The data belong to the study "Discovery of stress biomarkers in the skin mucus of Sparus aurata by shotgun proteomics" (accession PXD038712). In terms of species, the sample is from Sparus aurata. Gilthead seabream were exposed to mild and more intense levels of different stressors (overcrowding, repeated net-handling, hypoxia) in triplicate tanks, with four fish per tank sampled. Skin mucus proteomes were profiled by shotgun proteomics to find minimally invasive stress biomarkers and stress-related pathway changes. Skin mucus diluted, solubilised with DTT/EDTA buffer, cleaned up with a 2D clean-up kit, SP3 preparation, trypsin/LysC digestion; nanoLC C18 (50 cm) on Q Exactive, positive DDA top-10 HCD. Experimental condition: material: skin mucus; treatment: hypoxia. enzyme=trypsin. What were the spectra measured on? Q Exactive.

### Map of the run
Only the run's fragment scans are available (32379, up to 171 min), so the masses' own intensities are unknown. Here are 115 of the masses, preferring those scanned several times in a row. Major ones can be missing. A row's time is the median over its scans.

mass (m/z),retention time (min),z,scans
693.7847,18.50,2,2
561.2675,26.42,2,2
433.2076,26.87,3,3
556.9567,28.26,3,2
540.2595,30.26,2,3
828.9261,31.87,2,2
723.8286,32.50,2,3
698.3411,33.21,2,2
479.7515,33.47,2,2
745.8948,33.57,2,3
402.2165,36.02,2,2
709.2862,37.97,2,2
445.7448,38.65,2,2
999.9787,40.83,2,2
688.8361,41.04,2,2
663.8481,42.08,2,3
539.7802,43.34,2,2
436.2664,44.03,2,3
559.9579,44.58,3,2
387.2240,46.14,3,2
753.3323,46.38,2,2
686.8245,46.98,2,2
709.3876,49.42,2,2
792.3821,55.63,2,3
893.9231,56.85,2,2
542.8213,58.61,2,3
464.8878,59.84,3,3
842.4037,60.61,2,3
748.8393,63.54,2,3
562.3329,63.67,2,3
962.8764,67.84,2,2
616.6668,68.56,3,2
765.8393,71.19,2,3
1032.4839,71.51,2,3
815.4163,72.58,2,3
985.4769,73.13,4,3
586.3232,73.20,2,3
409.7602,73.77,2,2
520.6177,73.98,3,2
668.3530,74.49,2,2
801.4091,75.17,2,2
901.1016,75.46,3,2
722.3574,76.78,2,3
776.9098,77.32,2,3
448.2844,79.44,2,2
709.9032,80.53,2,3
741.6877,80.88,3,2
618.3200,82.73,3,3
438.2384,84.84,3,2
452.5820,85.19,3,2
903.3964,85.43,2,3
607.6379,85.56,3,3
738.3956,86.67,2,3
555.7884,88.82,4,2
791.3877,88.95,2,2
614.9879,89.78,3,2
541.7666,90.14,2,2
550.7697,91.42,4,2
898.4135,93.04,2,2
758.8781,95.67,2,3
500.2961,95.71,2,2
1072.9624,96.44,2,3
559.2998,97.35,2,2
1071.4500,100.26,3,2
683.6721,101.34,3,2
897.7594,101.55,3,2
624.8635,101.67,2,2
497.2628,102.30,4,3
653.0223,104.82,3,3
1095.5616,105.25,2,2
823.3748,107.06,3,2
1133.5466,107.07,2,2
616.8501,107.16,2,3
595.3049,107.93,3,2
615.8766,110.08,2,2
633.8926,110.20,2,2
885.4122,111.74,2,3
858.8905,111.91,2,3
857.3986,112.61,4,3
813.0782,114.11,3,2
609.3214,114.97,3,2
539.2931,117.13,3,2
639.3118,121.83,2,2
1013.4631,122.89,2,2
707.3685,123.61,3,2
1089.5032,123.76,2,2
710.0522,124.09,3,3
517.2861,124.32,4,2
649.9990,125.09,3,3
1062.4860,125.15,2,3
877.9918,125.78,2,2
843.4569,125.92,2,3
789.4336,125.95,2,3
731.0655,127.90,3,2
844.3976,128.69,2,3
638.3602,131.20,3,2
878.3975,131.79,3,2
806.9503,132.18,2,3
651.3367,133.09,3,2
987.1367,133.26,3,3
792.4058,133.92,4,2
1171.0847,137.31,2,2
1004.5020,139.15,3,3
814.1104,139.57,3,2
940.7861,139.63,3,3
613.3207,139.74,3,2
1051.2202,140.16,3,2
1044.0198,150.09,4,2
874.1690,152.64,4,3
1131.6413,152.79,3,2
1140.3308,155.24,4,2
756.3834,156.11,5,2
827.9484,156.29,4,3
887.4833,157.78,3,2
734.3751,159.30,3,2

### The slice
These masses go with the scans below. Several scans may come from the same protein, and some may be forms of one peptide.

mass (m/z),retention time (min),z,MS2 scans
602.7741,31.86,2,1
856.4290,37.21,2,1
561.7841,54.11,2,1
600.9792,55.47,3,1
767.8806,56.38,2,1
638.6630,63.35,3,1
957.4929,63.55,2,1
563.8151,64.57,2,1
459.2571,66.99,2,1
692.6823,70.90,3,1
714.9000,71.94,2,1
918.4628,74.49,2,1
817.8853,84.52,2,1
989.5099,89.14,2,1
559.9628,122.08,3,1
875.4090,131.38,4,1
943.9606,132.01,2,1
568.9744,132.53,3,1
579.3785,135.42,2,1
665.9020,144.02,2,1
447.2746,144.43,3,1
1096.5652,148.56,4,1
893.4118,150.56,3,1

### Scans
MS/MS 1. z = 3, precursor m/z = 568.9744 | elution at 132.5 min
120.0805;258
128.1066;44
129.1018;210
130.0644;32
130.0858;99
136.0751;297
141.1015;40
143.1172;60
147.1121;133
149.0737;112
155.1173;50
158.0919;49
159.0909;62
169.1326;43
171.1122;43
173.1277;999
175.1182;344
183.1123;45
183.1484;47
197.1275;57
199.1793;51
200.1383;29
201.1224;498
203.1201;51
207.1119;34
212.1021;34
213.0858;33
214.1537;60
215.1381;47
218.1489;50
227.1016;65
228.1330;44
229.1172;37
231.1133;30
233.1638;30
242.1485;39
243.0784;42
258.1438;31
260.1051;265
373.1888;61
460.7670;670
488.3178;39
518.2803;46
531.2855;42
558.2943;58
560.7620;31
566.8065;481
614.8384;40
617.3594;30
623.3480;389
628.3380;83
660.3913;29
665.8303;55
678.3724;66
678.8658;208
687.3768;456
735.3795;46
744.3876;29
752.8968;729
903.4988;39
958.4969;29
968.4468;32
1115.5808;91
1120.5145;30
Rank 1: SLMQLPDFRESILR
Certainty: 0.99
Other candidates: none in contention
Protein: Fatty acid synthase (FASN, A0A671VHI6)
Assignments: {"y_1": 175.1182, "y_4": 488.3178, "y_5": 617.3594, "y_7++": 460.7670, "y_8++": 518.2803, "y_9++": 566.8065, "y_10++": 623.3480, "y_11++": 687.3768, "y_12++": 752.8968, "b_2": 201.1224, "y_1-NH3": 158.0919, "y_7-NH3": 903.4988, "y_9-NH3": 1115.5808, "y_9-NH3++": 558.2943, "y_10-NH3++": 614.8384, "y_11-H2O++": 678.3724, "y_11-NH3++": 678.8658, "y_12-NH3++": 744.3876, "b_2-H2O": 183.1123, "a_2": 173.1277, "PD internal": 213.0858, "QL-CO internal": 214.1537, "QL internal": 242.1485, "MQ internal": 260.1051, "LMQ internal": 373.1888, "Imm-F": 120.0805}

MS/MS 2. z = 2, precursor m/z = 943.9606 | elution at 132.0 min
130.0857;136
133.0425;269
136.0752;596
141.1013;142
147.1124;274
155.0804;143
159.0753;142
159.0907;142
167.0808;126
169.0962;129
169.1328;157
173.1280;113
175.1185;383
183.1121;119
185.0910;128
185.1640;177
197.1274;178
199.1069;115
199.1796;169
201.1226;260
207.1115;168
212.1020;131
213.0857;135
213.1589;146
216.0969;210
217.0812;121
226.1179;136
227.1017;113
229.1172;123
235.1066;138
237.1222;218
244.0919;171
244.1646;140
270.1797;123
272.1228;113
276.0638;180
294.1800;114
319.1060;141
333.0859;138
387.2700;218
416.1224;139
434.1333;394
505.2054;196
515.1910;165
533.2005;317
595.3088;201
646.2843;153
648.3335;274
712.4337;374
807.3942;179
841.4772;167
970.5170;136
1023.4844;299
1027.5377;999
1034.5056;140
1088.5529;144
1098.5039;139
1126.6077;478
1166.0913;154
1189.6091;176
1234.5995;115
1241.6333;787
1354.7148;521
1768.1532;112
Rank 1: TGC[Carbamidomethyl]DVIDVGEEPLDVLR
Certainty: 0.99
Other candidates: none in contention
Protein: N-acylneuraminate cytidylyltransferase (CMAS, A0A671VEP5)
Assignments: {"y_1": 175.1185, "y_3": 387.2700, "y_6": 712.4337, "y_7": 841.4772, "y_8": 970.5170, "y_9": 1027.5377, "y_10": 1126.6077, "y_11": 1241.6333, "y_12": 1354.7148, "b_2": 159.0753, "b_3": 319.1060, "b_4": 434.1333, "b_5": 533.2005, "b_6": 646.2843, "b_4-H2O": 416.1224, "b_5-H2O": 515.1910, "a_5": 505.2054, "VI-CO internal": 185.1640, "EP-CO internal": 199.1069, "ID-CO internal": 201.1226, "VI internal": 213.1589, "EP internal": 227.1017, "ID internal": 229.1172, "DVG internal": 272.1228, "C[Carbamidomethyl]D internal": 276.0638, "GC[Carbamidomethyl]D internal": 333.0859, "Imm-C(cam)": 133.0425}

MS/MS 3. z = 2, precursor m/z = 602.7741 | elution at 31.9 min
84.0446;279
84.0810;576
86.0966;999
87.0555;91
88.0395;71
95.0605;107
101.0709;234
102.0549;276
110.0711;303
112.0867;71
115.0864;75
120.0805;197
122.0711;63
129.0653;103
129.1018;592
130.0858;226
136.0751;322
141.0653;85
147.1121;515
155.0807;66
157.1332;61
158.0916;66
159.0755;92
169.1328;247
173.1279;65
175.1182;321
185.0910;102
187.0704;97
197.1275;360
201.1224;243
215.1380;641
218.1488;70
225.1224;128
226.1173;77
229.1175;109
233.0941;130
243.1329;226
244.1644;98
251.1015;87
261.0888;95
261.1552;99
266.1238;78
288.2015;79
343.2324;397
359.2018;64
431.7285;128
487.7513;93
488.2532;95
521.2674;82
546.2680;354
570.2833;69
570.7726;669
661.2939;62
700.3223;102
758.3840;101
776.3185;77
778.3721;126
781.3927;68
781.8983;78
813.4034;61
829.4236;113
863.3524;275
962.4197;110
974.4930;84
Rank 1: ELVSDDPC[Carbamidomethyl]AAK
Certainty: 0.90
Other candidates: none in contention
Protein: Integrator complex subunit 10 (INTS10, A0A671X4J5)
Assignments: {"y_1": 147.1121, "y_2": 218.1488, "y_5": 546.2680, "y_6": 661.2939, "y_7": 776.3185, "y_8": 863.3524, "y_9": 962.4197, "b_2": 243.1329, "y_1-H2O": 129.1018, "y_1-NH3": 130.0858, "y_2-NH3": 201.1224, "b_2-H2O": 225.1224, "a_1": 102.0549, "a_2": 215.1380, "Imm-E-H2O": 84.0446, "Imm-K-NH3": 84.0810, "Imm-L/I": 86.0966, "Imm-D": 88.0395}

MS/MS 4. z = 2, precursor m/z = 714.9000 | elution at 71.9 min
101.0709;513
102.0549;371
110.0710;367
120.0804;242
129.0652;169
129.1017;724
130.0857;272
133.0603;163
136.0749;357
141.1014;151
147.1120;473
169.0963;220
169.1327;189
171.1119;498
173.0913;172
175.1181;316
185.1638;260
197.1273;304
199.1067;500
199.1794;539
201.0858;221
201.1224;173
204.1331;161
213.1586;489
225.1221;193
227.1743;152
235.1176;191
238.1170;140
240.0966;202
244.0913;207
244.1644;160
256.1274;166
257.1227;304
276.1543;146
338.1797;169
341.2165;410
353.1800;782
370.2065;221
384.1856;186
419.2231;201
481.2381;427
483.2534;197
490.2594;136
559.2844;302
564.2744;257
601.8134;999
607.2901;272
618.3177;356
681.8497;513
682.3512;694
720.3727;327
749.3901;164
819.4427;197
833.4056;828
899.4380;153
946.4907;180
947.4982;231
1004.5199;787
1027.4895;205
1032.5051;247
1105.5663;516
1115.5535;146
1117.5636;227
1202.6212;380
Rank 1: LLPTGGAVLTTEEK
Certainty: 0.99
Other candidates: none in contention
Protein: Niban apoptosis regulator 1a (niban1a, A0A671URX7)
Assignments: {"y_1": 147.1120, "y_2": 276.1543, "y_5": 607.2901, "y_6": 720.3727, "y_7": 819.4427, "y_9": 947.4982, "y_10": 1004.5199, "y_11": 1105.5663, "y_12": 1202.6212, "y_12++": 601.8134, "b_2": 227.1743, "y_1-H2O": 129.1017, "y_1-NH3": 130.0857, "a_2": 199.1794, "PTG-H2O internal": 238.1170, "PTG internal": 256.1274, "GAVL internal": 341.2165, "PTGGA internal": 384.1856, "PTGGAV internal": 483.2534, "Imm-E": 102.0549}

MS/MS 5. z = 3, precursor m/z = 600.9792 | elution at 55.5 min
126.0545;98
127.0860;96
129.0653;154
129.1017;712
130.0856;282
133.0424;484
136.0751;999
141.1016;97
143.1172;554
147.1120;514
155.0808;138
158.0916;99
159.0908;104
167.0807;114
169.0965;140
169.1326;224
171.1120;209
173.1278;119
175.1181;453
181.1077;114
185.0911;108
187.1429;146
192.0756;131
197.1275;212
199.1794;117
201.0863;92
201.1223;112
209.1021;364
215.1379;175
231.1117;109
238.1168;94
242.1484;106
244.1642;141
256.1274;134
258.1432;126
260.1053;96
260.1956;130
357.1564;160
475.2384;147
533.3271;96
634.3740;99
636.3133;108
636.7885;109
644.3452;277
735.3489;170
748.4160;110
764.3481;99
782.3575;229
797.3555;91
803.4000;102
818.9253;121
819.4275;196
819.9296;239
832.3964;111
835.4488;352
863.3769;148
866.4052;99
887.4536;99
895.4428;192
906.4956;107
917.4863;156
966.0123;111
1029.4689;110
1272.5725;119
Rank 1: GAMITHGNIASNTSSVIK
Certainty: 0.99
Other candidates: none in contention
Protein: Long-chain-fatty-acid--CoA ligase (acsl2, A0A671VFU4)
Assignments: {"y_1": 147.1120, "y_2": 260.1956, "y_5": 533.3271, "y_6": 634.3740, "y_7": 748.4160, "y_8": 835.4488, "b_2": 129.0653, "b_3": 260.1053, "b_8": 782.3575, "b_9": 895.4428, "y_1-H2O": 129.1017, "y_1-NH3": 130.0856, "y_4-NH3++": 215.1379, "b_8-H2O": 764.3481}

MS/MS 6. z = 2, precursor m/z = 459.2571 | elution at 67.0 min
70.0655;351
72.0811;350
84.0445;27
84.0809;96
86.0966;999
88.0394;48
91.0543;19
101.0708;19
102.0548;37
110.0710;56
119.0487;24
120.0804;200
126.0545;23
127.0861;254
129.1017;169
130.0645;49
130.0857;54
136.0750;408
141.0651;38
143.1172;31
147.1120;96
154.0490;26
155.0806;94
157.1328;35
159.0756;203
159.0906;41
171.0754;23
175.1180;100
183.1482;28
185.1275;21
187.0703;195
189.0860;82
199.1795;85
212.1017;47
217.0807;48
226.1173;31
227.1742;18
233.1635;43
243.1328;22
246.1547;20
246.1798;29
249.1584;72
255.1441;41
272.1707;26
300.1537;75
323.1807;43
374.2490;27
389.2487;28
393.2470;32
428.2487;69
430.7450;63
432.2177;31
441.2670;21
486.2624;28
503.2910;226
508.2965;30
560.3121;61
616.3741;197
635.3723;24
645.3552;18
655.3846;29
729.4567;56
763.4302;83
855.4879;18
Rank 1: GPGALEFVK
Certainty: 0.99
Other candidates: none in contention
Protein: Actin-related protein 2/3 complex subunit (zgc:86896, A0A671UDP1)
Assignments: {"y_1": 147.1120, "y_2": 246.1798, "y_3": 393.2470, "y_5": 635.3723, "y_7": 763.4302, "y_8++": 430.7450, "b_2": 155.0806, "b_3": 212.1017, "y_1-H2O": 129.1017, "y_1-NH3": 130.0857, "a_2": 127.0861, "AL-CO internal": 157.1328, "AL internal": 185.1275, "PGA internal": 226.1173, "LE internal": 243.1328, "Imm-P": 70.0655, "Imm-V": 72.0811, "Imm-E-H2O": 84.0445, "Imm-K-NH3": 84.0809, "Imm-L/I": 86.0966, "Imm-E": 102.0548, "Imm-F": 120.0804}

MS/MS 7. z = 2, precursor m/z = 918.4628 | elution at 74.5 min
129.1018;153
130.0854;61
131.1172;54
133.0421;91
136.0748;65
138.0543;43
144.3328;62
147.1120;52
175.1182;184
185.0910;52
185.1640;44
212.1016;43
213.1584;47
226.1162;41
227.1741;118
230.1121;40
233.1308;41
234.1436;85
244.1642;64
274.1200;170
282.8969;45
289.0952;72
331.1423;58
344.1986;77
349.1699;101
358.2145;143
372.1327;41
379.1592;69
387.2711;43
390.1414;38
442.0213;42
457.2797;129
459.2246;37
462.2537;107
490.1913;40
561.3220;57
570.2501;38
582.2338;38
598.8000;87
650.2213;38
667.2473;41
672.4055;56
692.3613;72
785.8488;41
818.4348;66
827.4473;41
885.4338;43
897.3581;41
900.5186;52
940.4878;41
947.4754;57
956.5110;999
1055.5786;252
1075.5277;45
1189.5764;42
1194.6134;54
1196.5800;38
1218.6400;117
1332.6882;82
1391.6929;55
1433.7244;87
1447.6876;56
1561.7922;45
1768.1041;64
Rank 1: no peptide assigned

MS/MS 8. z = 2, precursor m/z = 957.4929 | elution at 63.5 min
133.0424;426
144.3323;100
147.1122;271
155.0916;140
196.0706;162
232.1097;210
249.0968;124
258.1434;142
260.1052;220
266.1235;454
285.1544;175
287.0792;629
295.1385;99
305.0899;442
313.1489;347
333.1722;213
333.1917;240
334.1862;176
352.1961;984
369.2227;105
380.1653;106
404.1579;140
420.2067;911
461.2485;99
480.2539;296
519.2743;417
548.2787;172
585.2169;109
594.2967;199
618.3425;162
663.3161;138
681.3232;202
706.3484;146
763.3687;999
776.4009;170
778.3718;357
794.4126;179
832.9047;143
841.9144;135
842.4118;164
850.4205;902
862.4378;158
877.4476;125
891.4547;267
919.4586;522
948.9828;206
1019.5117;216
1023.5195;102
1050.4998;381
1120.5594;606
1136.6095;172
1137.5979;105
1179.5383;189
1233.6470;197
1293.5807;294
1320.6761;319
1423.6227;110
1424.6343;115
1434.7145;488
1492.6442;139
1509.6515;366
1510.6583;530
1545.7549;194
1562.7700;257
Rank 1: TLHQNSITQLC[Carbamidomethyl]VVSGEK
Certainty: 0.99
Other candidates: none in contention
Protein: Actin-related protein 2/3 complex subunit (zgc:86896, A0A671UDP1)
Assignments: {"y_1": 147.1122, "y_3": 333.1722, "y_4": 420.2067, "y_5": 519.2743, "y_6": 618.3425, "y_7": 778.3718, "y_8": 891.4547, "y_9": 1019.5117, "y_10": 1120.5594, "y_11": 1233.6470, "y_12": 1320.6761, "y_13": 1434.7145, "y_14": 1562.7700, "y_15++": 850.4205, "b_3": 352.1961, "b_4": 480.2539, "b_5": 594.2967, "b_6": 681.3232, "b_7": 794.4126, "b_9": 1023.5195, "b_10": 1136.6095, "y_2-H2O": 258.1434, "y_14-NH3": 1545.7549, "y_15-NH3++": 841.9144, "b_3-H2O": 334.1862, "b_6-H2O": 663.3161, "b_7-H2O": 776.4009, "b_8-H2O": 877.4476, "C[Carbamidomethyl]V-CO internal": 232.1097, "C[Carbamidomethyl]V internal": 260.1052, "HQ internal": 266.1235, "HQN internal": 380.1653, "Imm-C(cam)": 133.0424, "y_15-NH3++ 13C": 842.4118}
Further peaks fit a co-eluting peptide: GSC[Carbamidomethyl]VSENEMGVGGTSQWK (2+, m/z 956.91): b_3 305.0899, y_2 333.1917, b_4 404.1579, y_3 461.2485, y_4 548.2787, y_6 706.3484, y_7 763.3687, y_8 862.4378, y_9 919.4586, y_10 1050.4998, y_11 1179.5383, y_12 1293.5807, y_14 1509.6515

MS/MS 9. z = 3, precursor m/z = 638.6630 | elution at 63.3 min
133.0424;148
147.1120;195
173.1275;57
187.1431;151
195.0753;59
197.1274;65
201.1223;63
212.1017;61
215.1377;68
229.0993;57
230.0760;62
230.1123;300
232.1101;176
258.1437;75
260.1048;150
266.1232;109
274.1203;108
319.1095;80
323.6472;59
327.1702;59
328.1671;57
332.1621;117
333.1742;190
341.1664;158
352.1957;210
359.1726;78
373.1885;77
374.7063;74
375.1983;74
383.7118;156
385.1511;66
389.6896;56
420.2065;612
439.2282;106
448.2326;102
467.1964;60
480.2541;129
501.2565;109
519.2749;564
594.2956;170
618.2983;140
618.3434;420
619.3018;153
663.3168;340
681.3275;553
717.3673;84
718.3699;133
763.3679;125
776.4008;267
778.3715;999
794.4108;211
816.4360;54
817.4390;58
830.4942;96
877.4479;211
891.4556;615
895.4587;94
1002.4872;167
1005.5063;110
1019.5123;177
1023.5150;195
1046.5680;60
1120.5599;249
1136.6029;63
Same neutral mass as scan 8, at another charge and at about the same time. The peaks in common include that scan's y_3, y_4, y_5, y_6, y_7, y_8, y_9 and y_10.
Rank 1: TLHQNSITQLC[Carbamidomethyl]VVSGEK
Certainty: 0.99
Other candidates: none in contention
Protein: Actin-related protein 2/3 complex subunit (zgc:86896, A0A671UDP1)
Assignments: {"y_1": 147.1120, "y_3": 333.1742, "y_4": 420.2065, "y_5": 519.2749, "y_6": 618.3434, "y_7": 778.3715, "y_7++": 389.6896, "y_8": 891.4556, "y_9": 1019.5123, "y_10": 1120.5599, "b_2": 215.1377, "b_3": 352.1957, "b_4": 480.2541, "b_5": 594.2956, "b_6": 681.3275, "b_6++": 341.1664, "b_7": 794.4108, "b_8": 895.4587, "b_8++": 448.2326, "b_9": 1023.5150, "b_10": 1136.6029, "y_2-H2O": 258.1437, "y_9-NH3": 1002.4872, "y_9-H2O++": 501.2565, "b_2-H2O": 197.1274, "b_6-H2O": 663.3168, "b_6-H2O++": 332.1621, "b_7-H2O": 776.4008, "b_8-H2O": 877.4479, "b_8-H2O++": 439.2282, "b_9-H2O": 1005.5063, "a_2": 187.1431, "SI-CO internal": 173.1275, "SI internal": 201.1223, "TQ-H2O internal": 212.1017, "TQ internal": 230.1123, "C[Carbamidomethyl]V-CO internal": 232.1101, "C[Carbamidomethyl]V internal": 260.1048, "HQ internal": 266.1232, "LC[Carbamidomethyl] internal": 274.1203, "C[Carbamidomethyl]VV internal": 359.1726, "LC[Carbamidomethyl]V internal": 373.1885, "HQNS internal": 467.1964, "Imm-C(cam)": 133.0424}

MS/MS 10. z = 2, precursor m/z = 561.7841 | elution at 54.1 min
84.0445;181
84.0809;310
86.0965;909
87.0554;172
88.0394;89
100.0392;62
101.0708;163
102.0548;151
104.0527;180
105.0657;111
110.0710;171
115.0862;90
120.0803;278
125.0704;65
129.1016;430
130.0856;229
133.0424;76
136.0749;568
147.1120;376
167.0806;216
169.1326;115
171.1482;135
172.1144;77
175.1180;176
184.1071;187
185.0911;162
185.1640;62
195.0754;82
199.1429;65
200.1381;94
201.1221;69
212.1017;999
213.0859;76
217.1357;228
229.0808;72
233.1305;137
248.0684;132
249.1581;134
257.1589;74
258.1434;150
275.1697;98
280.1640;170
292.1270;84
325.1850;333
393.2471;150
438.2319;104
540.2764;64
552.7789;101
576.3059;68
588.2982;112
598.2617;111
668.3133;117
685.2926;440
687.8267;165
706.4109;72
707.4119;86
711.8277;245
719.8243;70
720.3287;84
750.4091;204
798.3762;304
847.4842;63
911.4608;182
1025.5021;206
Rank 1: PNLLSC[Carbamidomethyl]YQK
Certainty: 0.99
Other candidates: none in contention
Protein: Niban apoptosis regulator 1a (niban1a, A0A671URX7)
Assignments: {"y_1": 147.1120, "y_2": 275.1697, "y_3": 438.2319, "y_4": 598.2617, "y_5": 685.2926, "y_6": 798.3762, "y_7": 911.4608, "y_8": 1025.5021, "b_2": 212.1017, "b_3": 325.1850, "y_1-H2O": 129.1016, "y_1-NH3": 130.0856, "y_2-H2O": 257.1589, "y_2-NH3": 258.1434, "b_2-NH3": 195.0754, "a_2": 184.1071, "parent-H2O++": 552.7789, "LS internal": 201.1221, "SC[Carbamidomethyl] internal": 248.0684, "YQ internal": 292.1270, "Imm-Q-NH3": 84.0445, "Imm-K-NH3": 84.0809, "Imm-L/I": 86.0965, "Imm-N": 87.0554, "Imm-Q": 101.0708, "Imm-C(cam)": 133.0424, "Imm-Y": 136.0749}

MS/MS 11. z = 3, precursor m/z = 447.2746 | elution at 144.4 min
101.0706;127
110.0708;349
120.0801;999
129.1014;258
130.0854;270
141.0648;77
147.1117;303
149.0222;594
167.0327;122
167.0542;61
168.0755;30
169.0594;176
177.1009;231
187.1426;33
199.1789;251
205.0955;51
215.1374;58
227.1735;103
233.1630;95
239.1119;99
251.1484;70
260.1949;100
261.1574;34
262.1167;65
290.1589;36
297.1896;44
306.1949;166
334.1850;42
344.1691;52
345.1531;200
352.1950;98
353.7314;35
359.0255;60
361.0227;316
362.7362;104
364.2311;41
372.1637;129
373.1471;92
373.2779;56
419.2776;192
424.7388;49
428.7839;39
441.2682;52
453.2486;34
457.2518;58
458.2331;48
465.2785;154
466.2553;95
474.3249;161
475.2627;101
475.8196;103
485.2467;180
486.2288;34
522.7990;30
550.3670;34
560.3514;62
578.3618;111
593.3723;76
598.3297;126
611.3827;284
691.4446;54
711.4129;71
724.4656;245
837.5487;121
Rank 1: QGGFILLHTLLK
Certainty: 0.99
Other candidates: none in contention
Protein: Fatty acid synthase (FASN, A0A671VHI6)
Assignments: {"y_1": 147.1117, "y_2": 260.1949, "y_3": 373.2779, "y_3++": 187.1426, "y_4": 474.3249, "y_5": 611.3827, "y_5++": 306.1949, "y_6": 724.4656, "y_6++": 362.7362, "y_7": 837.5487, "y_7++": 419.2776, "y_8++": 475.8196, "y_1-H2O": 129.1014, "y_1-NH3": 130.0854, "y_5-H2O": 593.3723, "y_5-H2O++": 297.1896, "y_6-H2O++": 353.7314, "b_2-H2O": 168.0755, "b_2-NH3": 169.0594, "b_4-H2O": 372.1637, "b_4-NH3": 373.1471, "b_5-H2O": 485.2467, "b_5-NH3": 486.2288, "b_6-H2O": 598.3297, "b_7-H2O": 711.4129, "b_8-H2O++": 424.7388, "b_9-H2O++": 475.2627, "a_1": 101.0706, "parent-H2O+++": 441.2682, "GF-CO internal": 177.1009, "IL-CO internal": 199.1789, "GF internal": 205.0955, "TL internal": 215.1374, "IL internal": 227.1735, "FI-CO internal": 233.1630, "HT internal": 239.1119, "LH internal": 251.1484, "FI internal": 261.1574, "GGF internal": 262.1167, "LHT-H2O internal": 334.1850, "LHT internal": 352.1950, "LLH internal": 364.2311, "LLHT internal": 465.2785, "Imm-H": 110.0708, "Imm-F": 120.0801}

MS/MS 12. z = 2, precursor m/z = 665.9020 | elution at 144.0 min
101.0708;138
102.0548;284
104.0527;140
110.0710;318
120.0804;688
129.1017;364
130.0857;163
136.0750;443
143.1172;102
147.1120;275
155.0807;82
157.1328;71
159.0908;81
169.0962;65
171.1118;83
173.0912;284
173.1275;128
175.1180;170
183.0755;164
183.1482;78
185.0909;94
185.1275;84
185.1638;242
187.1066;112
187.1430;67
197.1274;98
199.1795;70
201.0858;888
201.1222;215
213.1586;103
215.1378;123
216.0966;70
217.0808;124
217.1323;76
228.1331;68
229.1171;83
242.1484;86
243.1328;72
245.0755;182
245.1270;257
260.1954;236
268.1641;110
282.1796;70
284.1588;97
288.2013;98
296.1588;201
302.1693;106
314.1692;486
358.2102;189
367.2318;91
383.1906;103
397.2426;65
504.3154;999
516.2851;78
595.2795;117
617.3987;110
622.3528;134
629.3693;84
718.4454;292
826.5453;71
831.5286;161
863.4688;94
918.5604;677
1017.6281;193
Rank 1: EALVSITLPFIK
Certainty: 0.99
Other candidates: none in contention
Protein: Niban apoptosis regulator 1a (niban1a, A0A671URX7)
Assignments: {"y_1": 147.1120, "y_2": 260.1954, "y_4": 504.3154, "y_5": 617.3987, "y_6": 718.4454, "y_7": 831.5286, "y_8": 918.5604, "y_9": 1017.6281, "b_2": 201.0858, "b_3": 314.1692, "y_1-H2O": 129.1017, "y_1-NH3": 130.0857, "b_2-H2O": 183.0755, "b_3-H2O": 296.1588, "a_1": 102.0548, "a_2": 173.0912, "AL-CO internal": 157.1328, "VS-H2O internal": 169.0962, "SI-CO internal": 173.1275, "AL internal": 185.1275, "LV-CO internal": 185.1638, "VS internal": 187.1066, "IT-CO internal": 187.1430, "IT-H2O internal": 197.1274, "SI internal": 201.1222, "LV internal": 213.1586, "IT internal": 215.1378, "PF-CO internal": 217.1323, "PF internal": 245.1270, "SIT-H2O internal": 284.1588, "SIT internal": 302.1693, "LPF internal": 358.2102, "Imm-F": 120.0804}

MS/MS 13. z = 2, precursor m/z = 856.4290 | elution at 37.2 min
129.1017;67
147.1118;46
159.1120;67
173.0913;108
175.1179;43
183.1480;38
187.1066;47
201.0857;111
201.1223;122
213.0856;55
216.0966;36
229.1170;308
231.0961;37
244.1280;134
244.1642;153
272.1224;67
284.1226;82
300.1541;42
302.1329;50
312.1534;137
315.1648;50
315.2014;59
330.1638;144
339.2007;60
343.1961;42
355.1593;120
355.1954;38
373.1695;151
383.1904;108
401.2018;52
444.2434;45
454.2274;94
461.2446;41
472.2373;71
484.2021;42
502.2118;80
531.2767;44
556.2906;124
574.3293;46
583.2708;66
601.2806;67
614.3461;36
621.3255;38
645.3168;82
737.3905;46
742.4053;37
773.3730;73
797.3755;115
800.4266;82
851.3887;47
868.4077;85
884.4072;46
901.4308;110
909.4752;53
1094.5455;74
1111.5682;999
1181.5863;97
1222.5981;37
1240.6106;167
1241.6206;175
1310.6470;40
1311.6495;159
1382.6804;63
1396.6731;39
Rank 1: VETAAEPLQQNTDAPK
Certainty: 0.99
Other candidates: none in contention
Protein: Niban apoptosis regulator 1a (niban1a, A0A671URX7)
Assignments: {"y_1": 147.1118, "y_2": 244.1642, "y_3": 315.2014, "y_5": 531.2767, "y_6": 645.3168, "y_7": 773.3730, "y_8": 901.4308, "y_10": 1111.5682, "y_10++": 556.2906, "y_11": 1240.6106, "y_12": 1311.6495, "y_13": 1382.6804, "b_2": 229.1170, "b_3": 330.1638, "b_4": 401.2018, "b_5": 472.2373, "b_6": 601.2806, "b_11": 1181.5863, "y_1-H2O": 129.1017, "y_8-NH3": 884.4072, "y_10-NH3": 1094.5455, "y_11-H2O": 1222.5981, "b_3-H2O": 312.1534, "b_4-H2O": 383.1904, "b_5-H2O": 454.2274, "b_6-H2O": 583.2708, "a_2": 201.1223, "a_5": 444.2434, "TA internal": 173.0913, "AE internal": 201.0857, "ET-H2O internal": 213.0856, "NT internal": 216.0966, "ET internal": 231.0961, "TAA internal": 244.1280, "AAE internal": 272.1224, "DAP internal": 284.1226, "ETA internal": 302.1329, "PLQ internal": 339.2007, "ETAA internal": 373.1695, "y_11 13C": 1241.6206}

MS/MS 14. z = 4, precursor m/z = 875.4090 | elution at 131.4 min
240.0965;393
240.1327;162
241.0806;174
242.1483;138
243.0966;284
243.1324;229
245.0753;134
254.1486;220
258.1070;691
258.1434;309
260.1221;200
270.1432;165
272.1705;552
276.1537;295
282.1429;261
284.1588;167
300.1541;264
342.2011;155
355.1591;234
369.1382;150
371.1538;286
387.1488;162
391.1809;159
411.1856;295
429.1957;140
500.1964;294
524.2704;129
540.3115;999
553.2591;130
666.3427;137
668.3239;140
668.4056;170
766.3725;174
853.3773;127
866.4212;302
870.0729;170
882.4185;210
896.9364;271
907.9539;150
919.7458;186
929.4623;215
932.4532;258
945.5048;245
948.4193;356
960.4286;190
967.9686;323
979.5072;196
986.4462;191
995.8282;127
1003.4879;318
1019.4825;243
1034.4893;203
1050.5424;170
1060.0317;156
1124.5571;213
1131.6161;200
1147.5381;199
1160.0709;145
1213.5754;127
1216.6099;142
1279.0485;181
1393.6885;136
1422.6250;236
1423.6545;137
Rank 1: none found

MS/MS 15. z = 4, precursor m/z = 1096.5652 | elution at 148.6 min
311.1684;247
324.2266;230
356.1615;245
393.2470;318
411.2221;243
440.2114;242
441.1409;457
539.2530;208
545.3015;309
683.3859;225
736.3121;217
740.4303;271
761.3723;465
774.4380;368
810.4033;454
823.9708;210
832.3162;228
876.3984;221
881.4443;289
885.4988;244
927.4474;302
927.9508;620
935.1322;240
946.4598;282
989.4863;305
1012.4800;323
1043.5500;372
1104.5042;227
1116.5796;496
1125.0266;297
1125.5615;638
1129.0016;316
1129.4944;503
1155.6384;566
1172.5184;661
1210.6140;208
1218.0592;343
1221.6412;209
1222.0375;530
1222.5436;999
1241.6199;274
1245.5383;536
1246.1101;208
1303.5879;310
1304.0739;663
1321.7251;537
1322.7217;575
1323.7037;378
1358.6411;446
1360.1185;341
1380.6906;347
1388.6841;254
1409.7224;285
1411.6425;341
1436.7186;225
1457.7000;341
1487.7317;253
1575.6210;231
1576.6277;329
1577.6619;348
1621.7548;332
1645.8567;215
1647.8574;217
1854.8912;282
Rank 1: EVTQLTVDRLPLLSVLYVSPTEIVAAGHDC[Carbamidomethyl]C[Carbamidomethyl]PYQFTYK
Certainty: 0.90
Other candidates: none in contention
Protein: Actin-related protein 2/3 complex subunit (zgc:86896, A0A671UDP1)
Assignments: {"y_3": 411.2221, "y_7": 946.4598, "y_12": 1575.6210, "y_19++": 1129.0016, "y_20++": 1172.5184, "y_21++": 1222.0375, "y_22++": 1303.5879, "y_23++": 1360.1185, "b_10": 1155.6384, "b_12++": 683.3859, "b_4-H2O": 440.2114, "b_14-H2O++": 774.4380, "b_15-H2O++": 823.9708, "LPL internal": 324.2266, "y_19++ 13C": 1129.4944, "y_21++ 13C": 1222.5436, "y_12 13C": 1576.6277}

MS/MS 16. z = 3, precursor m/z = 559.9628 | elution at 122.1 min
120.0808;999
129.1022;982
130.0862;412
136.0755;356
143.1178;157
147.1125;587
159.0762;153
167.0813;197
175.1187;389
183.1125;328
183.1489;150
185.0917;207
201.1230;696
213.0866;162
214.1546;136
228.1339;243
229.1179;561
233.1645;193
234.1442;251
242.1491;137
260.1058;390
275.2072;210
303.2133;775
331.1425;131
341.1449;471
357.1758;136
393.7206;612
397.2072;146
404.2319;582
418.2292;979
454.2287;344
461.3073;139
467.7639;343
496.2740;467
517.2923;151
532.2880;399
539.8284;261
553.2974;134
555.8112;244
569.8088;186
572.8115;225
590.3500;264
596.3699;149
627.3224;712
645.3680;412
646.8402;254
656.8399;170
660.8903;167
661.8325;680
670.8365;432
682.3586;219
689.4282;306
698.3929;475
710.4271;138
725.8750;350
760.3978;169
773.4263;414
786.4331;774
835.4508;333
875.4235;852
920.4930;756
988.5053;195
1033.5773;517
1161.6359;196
Rank 1: GGLSAMQLFQNLDKR
Certainty: 0.99
Other candidates: none in contention
Protein: Actin-related protein 2/3 complex subunit (zgc:86896, A0A671UDP1)
Assignments: {"y_1": 175.1187, "y_2": 303.2133, "y_5": 645.3680, "y_6": 773.4263, "y_7": 920.4930, "y_8": 1033.5773, "y_8++": 517.2923, "y_9": 1161.6359, "y_10++": 646.8402, "y_11++": 682.3586, "y_12++": 725.8750, "b_3": 228.1339, "y_9-NH3++": 572.8115, "AMQ internal": 331.1425, "Imm-F": 120.0808}

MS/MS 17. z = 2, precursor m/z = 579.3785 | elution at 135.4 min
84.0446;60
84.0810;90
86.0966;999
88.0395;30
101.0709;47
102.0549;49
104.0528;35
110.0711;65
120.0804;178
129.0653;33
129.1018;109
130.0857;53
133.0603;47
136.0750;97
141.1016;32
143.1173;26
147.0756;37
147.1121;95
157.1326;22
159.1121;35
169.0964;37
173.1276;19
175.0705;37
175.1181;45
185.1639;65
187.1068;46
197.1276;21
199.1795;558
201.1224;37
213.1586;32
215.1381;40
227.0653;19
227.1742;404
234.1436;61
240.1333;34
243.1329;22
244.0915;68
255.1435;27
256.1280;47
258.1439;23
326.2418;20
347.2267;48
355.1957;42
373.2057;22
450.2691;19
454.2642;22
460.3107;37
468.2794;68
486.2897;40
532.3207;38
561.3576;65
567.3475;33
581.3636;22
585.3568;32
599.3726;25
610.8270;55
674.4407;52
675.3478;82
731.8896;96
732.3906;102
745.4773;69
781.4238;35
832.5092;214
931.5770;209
Rank 1: LLVSALTLLSK
Certainty: 0.99
Other candidates: none in contention
Protein: Glucosamine 6-phosphate N-acetyltransferase (GNPNAT1, A0A671VEH9)
Assignments: {"y_1": 147.1121, "y_2": 234.1436, "y_3": 347.2267, "y_4": 460.3107, "y_5": 561.3576, "y_6": 674.4407, "y_7": 745.4773, "y_8": 832.5092, "y_9": 931.5770, "b_2": 227.1742, "b_3": 326.2418, "y_1-H2O": 129.1018, "y_1-NH3": 130.0857, "a_2": 199.1795, "VS-CO internal": 159.1121, "VS-H2O internal": 169.0964, "LS-CO internal": 173.1276, "LV-CO internal": 185.1639, "VS internal": 187.1068, "LT-H2O internal": 197.1276, "LS internal": 201.1224, "LV internal": 213.1586, "LT internal": 215.1381, "VSA-H2O internal": 240.1333, "VSA internal": 258.1439, "SALT internal": 373.2057, "Imm-K-NH3": 84.0810, "Imm-L/I": 86.0966}

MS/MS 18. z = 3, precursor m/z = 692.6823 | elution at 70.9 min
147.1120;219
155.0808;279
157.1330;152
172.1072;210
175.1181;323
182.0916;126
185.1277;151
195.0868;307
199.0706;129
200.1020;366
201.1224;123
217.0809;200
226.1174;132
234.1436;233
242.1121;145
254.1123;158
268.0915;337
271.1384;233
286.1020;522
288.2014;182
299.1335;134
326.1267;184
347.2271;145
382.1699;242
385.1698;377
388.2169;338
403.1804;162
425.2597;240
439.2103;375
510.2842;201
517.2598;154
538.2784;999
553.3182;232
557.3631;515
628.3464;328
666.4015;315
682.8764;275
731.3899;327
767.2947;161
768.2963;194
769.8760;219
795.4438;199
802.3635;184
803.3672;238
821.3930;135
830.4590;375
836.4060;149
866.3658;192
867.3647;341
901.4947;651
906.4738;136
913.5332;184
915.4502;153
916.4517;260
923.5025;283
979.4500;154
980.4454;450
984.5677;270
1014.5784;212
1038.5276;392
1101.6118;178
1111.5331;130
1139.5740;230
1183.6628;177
Rank 1: HGMLVPSNTTDQELQHIR
Certainty: 0.99
Other candidates: none in contention
Protein: Eukaryotic translation initiation factor 6 (EIF6, A0A671W2X3)
Assignments: {"y_1": 175.1181, "y_2": 288.2014, "y_3": 425.2597, "y_4": 553.3182, "y_5": 666.4015, "y_6": 795.4438, "y_7": 923.5025, "y_8": 1038.5276, "y_9": 1139.5740, "y_13++": 769.8760, "b_2": 195.0868, "b_3": 326.1267, "b_4": 439.2103, "b_5": 538.2784, "b_8": 836.4060, "y_7-NH3": 906.4738, "a_5": 510.2842, "PSN internal": 299.1335}
Further peaks fit a co-eluting peptide: DTSVIVEM[Oxidation]DNSR (2+, m/z 691.32): b_2 217.0809, b_4 403.1804, y_6 767.2947, y_7 866.3658, y_8 979.4500

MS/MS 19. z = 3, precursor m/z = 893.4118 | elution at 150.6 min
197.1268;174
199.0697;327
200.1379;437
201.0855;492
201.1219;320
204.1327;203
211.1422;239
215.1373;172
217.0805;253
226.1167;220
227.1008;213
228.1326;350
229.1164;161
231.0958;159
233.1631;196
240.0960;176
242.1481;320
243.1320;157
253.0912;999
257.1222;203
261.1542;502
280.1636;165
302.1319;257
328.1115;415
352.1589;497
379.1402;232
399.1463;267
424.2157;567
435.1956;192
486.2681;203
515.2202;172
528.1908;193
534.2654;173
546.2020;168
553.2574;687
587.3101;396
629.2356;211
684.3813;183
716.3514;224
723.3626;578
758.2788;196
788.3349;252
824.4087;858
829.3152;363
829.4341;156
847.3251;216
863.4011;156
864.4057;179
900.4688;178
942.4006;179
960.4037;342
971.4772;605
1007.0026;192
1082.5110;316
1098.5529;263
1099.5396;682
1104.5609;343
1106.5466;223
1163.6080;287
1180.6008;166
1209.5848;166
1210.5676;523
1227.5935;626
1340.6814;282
Rank 1: ESEAETEALC[Carbamidomethyl]AFIQQFTGIEYNK
Certainty: 0.99
Other candidates: none in contention
Protein: Fatty acid synthase (FASN, A0A671VHI6)
Assignments: {"y_2": 261.1542, "y_3": 424.2157, "y_4": 553.2574, "y_6": 723.3626, "y_7": 824.4087, "y_8": 971.4772, "y_9": 1099.5396, "y_10": 1227.5935, "y_11": 1340.6814, "b_2": 217.0805, "b_5": 546.2020, "b_8": 847.3251, "b_9": 960.4037, "y_9-NH3": 1082.5110, "y_10-H2O": 1209.5848, "y_10-NH3": 1210.5676, "b_2-H2O": 199.0697, "b_3-H2O": 328.1115, "b_4-H2O": 399.1463, "b_5-H2O": 528.1908, "b_6-H2O": 629.2356, "b_7-H2O": 758.2788, "b_8-H2O": 829.3152, "b_9-H2O": 942.4006, "EA internal": 201.0855, "IE-CO internal": 215.1373, "ET internal": 231.0958, "IQ internal": 242.1481, "IE internal": 243.1320, "QQ internal": 257.1222, "AET internal": 302.1319, "C[Carbamidomethyl]AF internal": 379.1402}

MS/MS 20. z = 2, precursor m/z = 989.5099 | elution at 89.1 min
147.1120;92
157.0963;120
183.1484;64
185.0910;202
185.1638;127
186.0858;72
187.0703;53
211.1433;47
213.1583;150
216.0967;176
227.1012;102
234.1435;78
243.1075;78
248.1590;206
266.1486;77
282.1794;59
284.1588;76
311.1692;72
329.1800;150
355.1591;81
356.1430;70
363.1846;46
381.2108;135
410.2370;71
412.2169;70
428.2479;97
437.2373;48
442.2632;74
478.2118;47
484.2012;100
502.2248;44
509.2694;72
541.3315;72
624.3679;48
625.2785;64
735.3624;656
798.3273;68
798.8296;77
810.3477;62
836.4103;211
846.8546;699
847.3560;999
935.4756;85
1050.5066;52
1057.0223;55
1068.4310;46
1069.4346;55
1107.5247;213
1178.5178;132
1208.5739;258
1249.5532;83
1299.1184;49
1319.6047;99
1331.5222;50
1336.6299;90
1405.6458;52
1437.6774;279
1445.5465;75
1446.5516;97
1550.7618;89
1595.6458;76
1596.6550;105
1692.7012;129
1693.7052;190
Rank 1: VLSQLTQTGDVTPEQFSK
Certainty: 0.99
Other candidates: none in contention
Protein: Glucosamine 6-phosphate N-acetyltransferase (GNPNAT1, A0A671VEH9)
Assignments: {"y_1": 147.1120, "y_2": 234.1435, "y_3": 381.2108, "y_4": 509.2694, "y_6": 735.3624, "y_7": 836.4103, "y_8": 935.4756, "y_9": 1050.5066, "y_10": 1107.5247, "y_11": 1208.5739, "y_12": 1336.6299, "y_13": 1437.6774, "y_14": 1550.7618, "b_2": 213.1583, "b_4": 428.2479, "b_5": 541.3315, "y_12-NH3": 1319.6047, "b_3-H2O": 282.1794, "b_4-H2O": 410.2370, "b_6-H2O": 624.3679, "a_2": 185.1638, "LSQ-H2O internal": 311.1692, "LSQ internal": 329.1800, "PEQ internal": 355.1591, "LSQL internal": 442.2632, "PEQF internal": 502.2248}

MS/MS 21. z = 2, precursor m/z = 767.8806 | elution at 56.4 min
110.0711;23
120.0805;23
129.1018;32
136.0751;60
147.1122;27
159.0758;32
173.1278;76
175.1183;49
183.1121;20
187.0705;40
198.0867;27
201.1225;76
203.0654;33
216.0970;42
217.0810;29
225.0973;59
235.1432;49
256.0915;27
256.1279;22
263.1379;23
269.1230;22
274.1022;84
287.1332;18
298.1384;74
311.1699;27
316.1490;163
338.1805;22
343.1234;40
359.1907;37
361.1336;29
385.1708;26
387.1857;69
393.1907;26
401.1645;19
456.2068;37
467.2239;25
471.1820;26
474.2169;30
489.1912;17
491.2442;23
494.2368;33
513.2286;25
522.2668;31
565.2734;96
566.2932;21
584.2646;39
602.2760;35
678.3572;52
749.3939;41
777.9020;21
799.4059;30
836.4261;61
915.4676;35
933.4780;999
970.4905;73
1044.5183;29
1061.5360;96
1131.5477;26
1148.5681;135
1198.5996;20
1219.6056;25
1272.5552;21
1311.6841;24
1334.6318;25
Rank 1: LSDASQPSAIATSMR
Certainty: 0.99
Other candidates: none in contention
Protein: Eukaryotic translation initiation factor 6 (EIF6, A0A671W2X3)
Assignments: {"y_1": 175.1183, "y_3": 393.1907, "y_4": 494.2368, "y_5": 565.2734, "y_6": 678.3572, "y_7": 749.3939, "y_8": 836.4261, "y_9": 933.4780, "y_10": 1061.5360, "y_11": 1148.5681, "y_12": 1219.6056, "y_13": 1334.6318, "b_2": 201.1225, "b_3": 316.1490, "b_4": 387.1857, "b_5": 474.2169, "b_6": 602.2760, "y_9-H2O": 915.4676, "y_10-NH3": 1044.5183, "y_10-H2O++": 522.2668, "y_11-NH3": 1131.5477, "b_2-H2O": 183.1121, "b_3-H2O": 298.1384, "b_5-H2O": 456.2068, "b_6-H2O": 584.2646, "a_2": 173.1278, "a_4": 359.1907, "AS internal": 159.0758, "DA internal": 187.0705, "SQ-H2O internal": 198.0867, "SD internal": 203.0654, "SQ internal": 216.0970, "SDA-H2O internal": 256.0915, "PSA internal": 256.1279, "ASQ-H2O internal": 269.1230, "SDA internal": 274.1022, "ASQ internal": 287.1332, "SDAS internal": 361.1336}

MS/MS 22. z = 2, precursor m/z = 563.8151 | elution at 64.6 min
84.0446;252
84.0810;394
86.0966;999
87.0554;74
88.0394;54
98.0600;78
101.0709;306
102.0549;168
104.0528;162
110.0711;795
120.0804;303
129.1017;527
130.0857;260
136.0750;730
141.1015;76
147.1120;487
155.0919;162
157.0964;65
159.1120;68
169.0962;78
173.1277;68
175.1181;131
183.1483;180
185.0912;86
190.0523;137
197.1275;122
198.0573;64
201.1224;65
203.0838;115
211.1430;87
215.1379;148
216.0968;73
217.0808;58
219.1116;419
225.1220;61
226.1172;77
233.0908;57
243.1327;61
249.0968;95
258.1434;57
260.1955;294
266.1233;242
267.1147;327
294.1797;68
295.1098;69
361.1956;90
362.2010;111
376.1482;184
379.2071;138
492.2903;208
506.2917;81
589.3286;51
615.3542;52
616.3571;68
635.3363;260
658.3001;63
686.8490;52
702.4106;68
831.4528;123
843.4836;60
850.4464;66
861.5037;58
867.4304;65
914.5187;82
Rank 1: HQLIPYDLK
Certainty: 0.99
Other candidates: none in contention
Protein: Fatty acid synthase (FASN, A0A671VHI6)
Assignments: {"y_1": 147.1120, "y_2": 260.1955, "y_5": 635.3363, "y_7": 861.5037, "b_2": 266.1233, "b_3": 379.2071, "b_4": 492.2903, "b_7": 867.4304, "y_1-H2O": 129.1017, "y_1-NH3": 130.0857, "b_2-NH3": 249.0968, "b_3-H2O": 361.1956, "IP-CO internal": 183.1483, "IP internal": 211.1430, "PYD internal": 376.1482, "Imm-Q-NH3": 84.0446, "Imm-K-NH3": 84.0810, "Imm-L/I": 86.0966, "Imm-D": 88.0394, "Imm-Q": 101.0709, "Imm-H": 110.0711, "Imm-Y": 136.0750}
Further peaks fit a co-eluting peptide: YMELNLSQK (2+, m/z 563.28): b_2 295.1098, y_3 362.2010, y_5 589.3286, y_6 702.4106, y_7 831.4528

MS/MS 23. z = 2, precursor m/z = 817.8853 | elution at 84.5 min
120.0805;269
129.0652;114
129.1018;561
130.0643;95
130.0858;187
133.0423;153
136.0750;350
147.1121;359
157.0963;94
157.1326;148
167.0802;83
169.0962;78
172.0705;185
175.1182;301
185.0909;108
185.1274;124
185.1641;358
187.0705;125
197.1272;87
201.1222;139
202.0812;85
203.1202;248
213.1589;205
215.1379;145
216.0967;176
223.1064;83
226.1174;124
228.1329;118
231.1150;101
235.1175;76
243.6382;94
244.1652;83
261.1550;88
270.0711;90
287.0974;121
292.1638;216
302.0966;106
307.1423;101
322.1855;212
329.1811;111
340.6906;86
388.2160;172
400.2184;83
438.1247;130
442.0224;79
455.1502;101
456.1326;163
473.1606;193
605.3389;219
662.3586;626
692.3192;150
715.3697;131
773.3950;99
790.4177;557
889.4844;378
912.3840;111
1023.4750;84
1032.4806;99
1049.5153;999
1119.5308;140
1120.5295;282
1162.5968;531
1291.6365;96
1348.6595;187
Rank 1: NGDGEIC[Carbamidomethyl]VQGPSVFR
Certainty: 0.99
Other candidates: none in contention
Protein: Long-chain-fatty-acid--CoA ligase (acsl2, A0A671VFU4)
Assignments: {"y_1": 175.1182, "y_2": 322.1855, "y_5": 605.3389, "y_6": 662.3586, "y_7": 790.4177, "y_8": 889.4844, "y_9": 1049.5153, "y_10": 1162.5968, "y_11": 1291.6365, "y_12": 1348.6595, "b_2": 172.0705, "b_3": 287.0974, "b_5": 473.1606, "y_7-NH3": 773.3950, "y_9-NH3": 1032.4806, "b_3-NH3": 270.0711, "b_5-H2O": 455.1502, "b_5-NH3": 456.1326, "PS-CO internal": 157.0963, "PS-H2O internal": 167.0802, "PS internal": 185.0909, "GE internal": 187.0705, "VQ internal": 228.1329, "DGE internal": 302.0966, "Imm-F": 120.0805, "Imm-C(cam)": 133.0423}

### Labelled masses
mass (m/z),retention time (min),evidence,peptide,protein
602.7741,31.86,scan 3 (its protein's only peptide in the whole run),ELVSDDPC[Carbamidomethyl]AAK,INTS10 (rests on one peptide)
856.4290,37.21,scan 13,VETAAEPLQQNTDAPK,niban1a
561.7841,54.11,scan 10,PNLLSC[Carbamidomethyl]YQK,niban1a
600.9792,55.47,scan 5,GAMITHGNIASNTSSVIK,acsl2
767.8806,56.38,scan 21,LSDASQPSAIATSMR,EIF6
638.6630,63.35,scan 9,TLHQNSITQLC[Carbamidomethyl]VVSGEK,Actin-related protein 2/3 complex subunit (A0A671UDP1)
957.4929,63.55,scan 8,TLHQNSITQLC[Carbamidomethyl]VVSGEK,Actin-related protein 2/3 complex subunit (A0A671UDP1)
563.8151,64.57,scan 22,HQLIPYDLK,FASN
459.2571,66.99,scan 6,GPGALEFVK,Actin-related protein 2/3 complex subunit (A0A671UDP1)
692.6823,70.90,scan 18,HGMLVPSNTTDQELQHIR,EIF6
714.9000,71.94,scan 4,LLPTGGAVLTTEEK,niban1a
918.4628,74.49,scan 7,unassigned,-
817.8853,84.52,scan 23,NGDGEIC[Carbamidomethyl]VQGPSVFR,acsl2
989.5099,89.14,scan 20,VLSQLTQTGDVTPEQFSK,GNPNAT1
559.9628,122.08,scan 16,GGLSAMQLFQNLDKR,Actin-related protein 2/3 complex subunit (A0A671UDP1)
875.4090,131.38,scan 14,unassigned,-
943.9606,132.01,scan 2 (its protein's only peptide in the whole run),TGC[Carbamidomethyl]DVIDVGEEPLDVLR,CMAS (rests on one peptide)
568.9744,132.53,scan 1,SLMQLPDFRESILR,FASN
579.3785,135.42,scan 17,LLVSALTLLSK,GNPNAT1
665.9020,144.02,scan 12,EALVSITLPFIK,niban1a
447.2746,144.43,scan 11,QGGFILLHTLLK,FASN
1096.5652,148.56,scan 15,EVTQLTVDRLPLLSVLYVSPTEIVAAGHDC[Carbamidomethyl]C[Carbamidomethyl]PYQFTYK,Actin-related protein 2/3 complex subunit (A0A671UDP1)
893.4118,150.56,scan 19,ESEAETEALC[Carbamidomethyl]AFIQQFTGIEYNK,FASN

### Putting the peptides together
- Scans 1, 11, 19 and 22: 4 peptides of Fatty acid synthase (FASN, A0A671VHI6). These scans cover residues 487-500, 1327-1338, 1505-1513 and 2342-2364 of its 2493 residues.
- Scans 4, 10, 12 and 13: 4 peptides of Niban apoptosis regulator 1a (niban1a, A0A671URX7). These scans cover residues 117-130, 397-405, 494-505 and 722-737 of its 981 residues.
- Scans 5 and 23: 2 peptides of Long-chain-fatty-acid--CoA ligase (acsl2, A0A671VFU4). These scans cover residues 303-320 and 521-535 of its 716 residues.
- Scans 6, 8, 9, 15 and 16: 4 peptides of Actin-related protein 2/3 complex subunit (zgc:86896, A0A671UDP1). These scans cover residues 236-282, 293-307 and 318-334 of its 358 residues.
- Scans 17 and 20: 2 peptides of Glucosamine 6-phosphate N-acetyltransferase (GNPNAT1, A0A671VEH9). These scans cover residues 62-79 and 142-152 of its 190 residues.
- Scans 18 and 21: 2 peptides of Eukaryotic translation initiation factor 6 (EIF6, A0A671W2X3). These scans cover residues 68-85 and 224-238 of its 248 residues.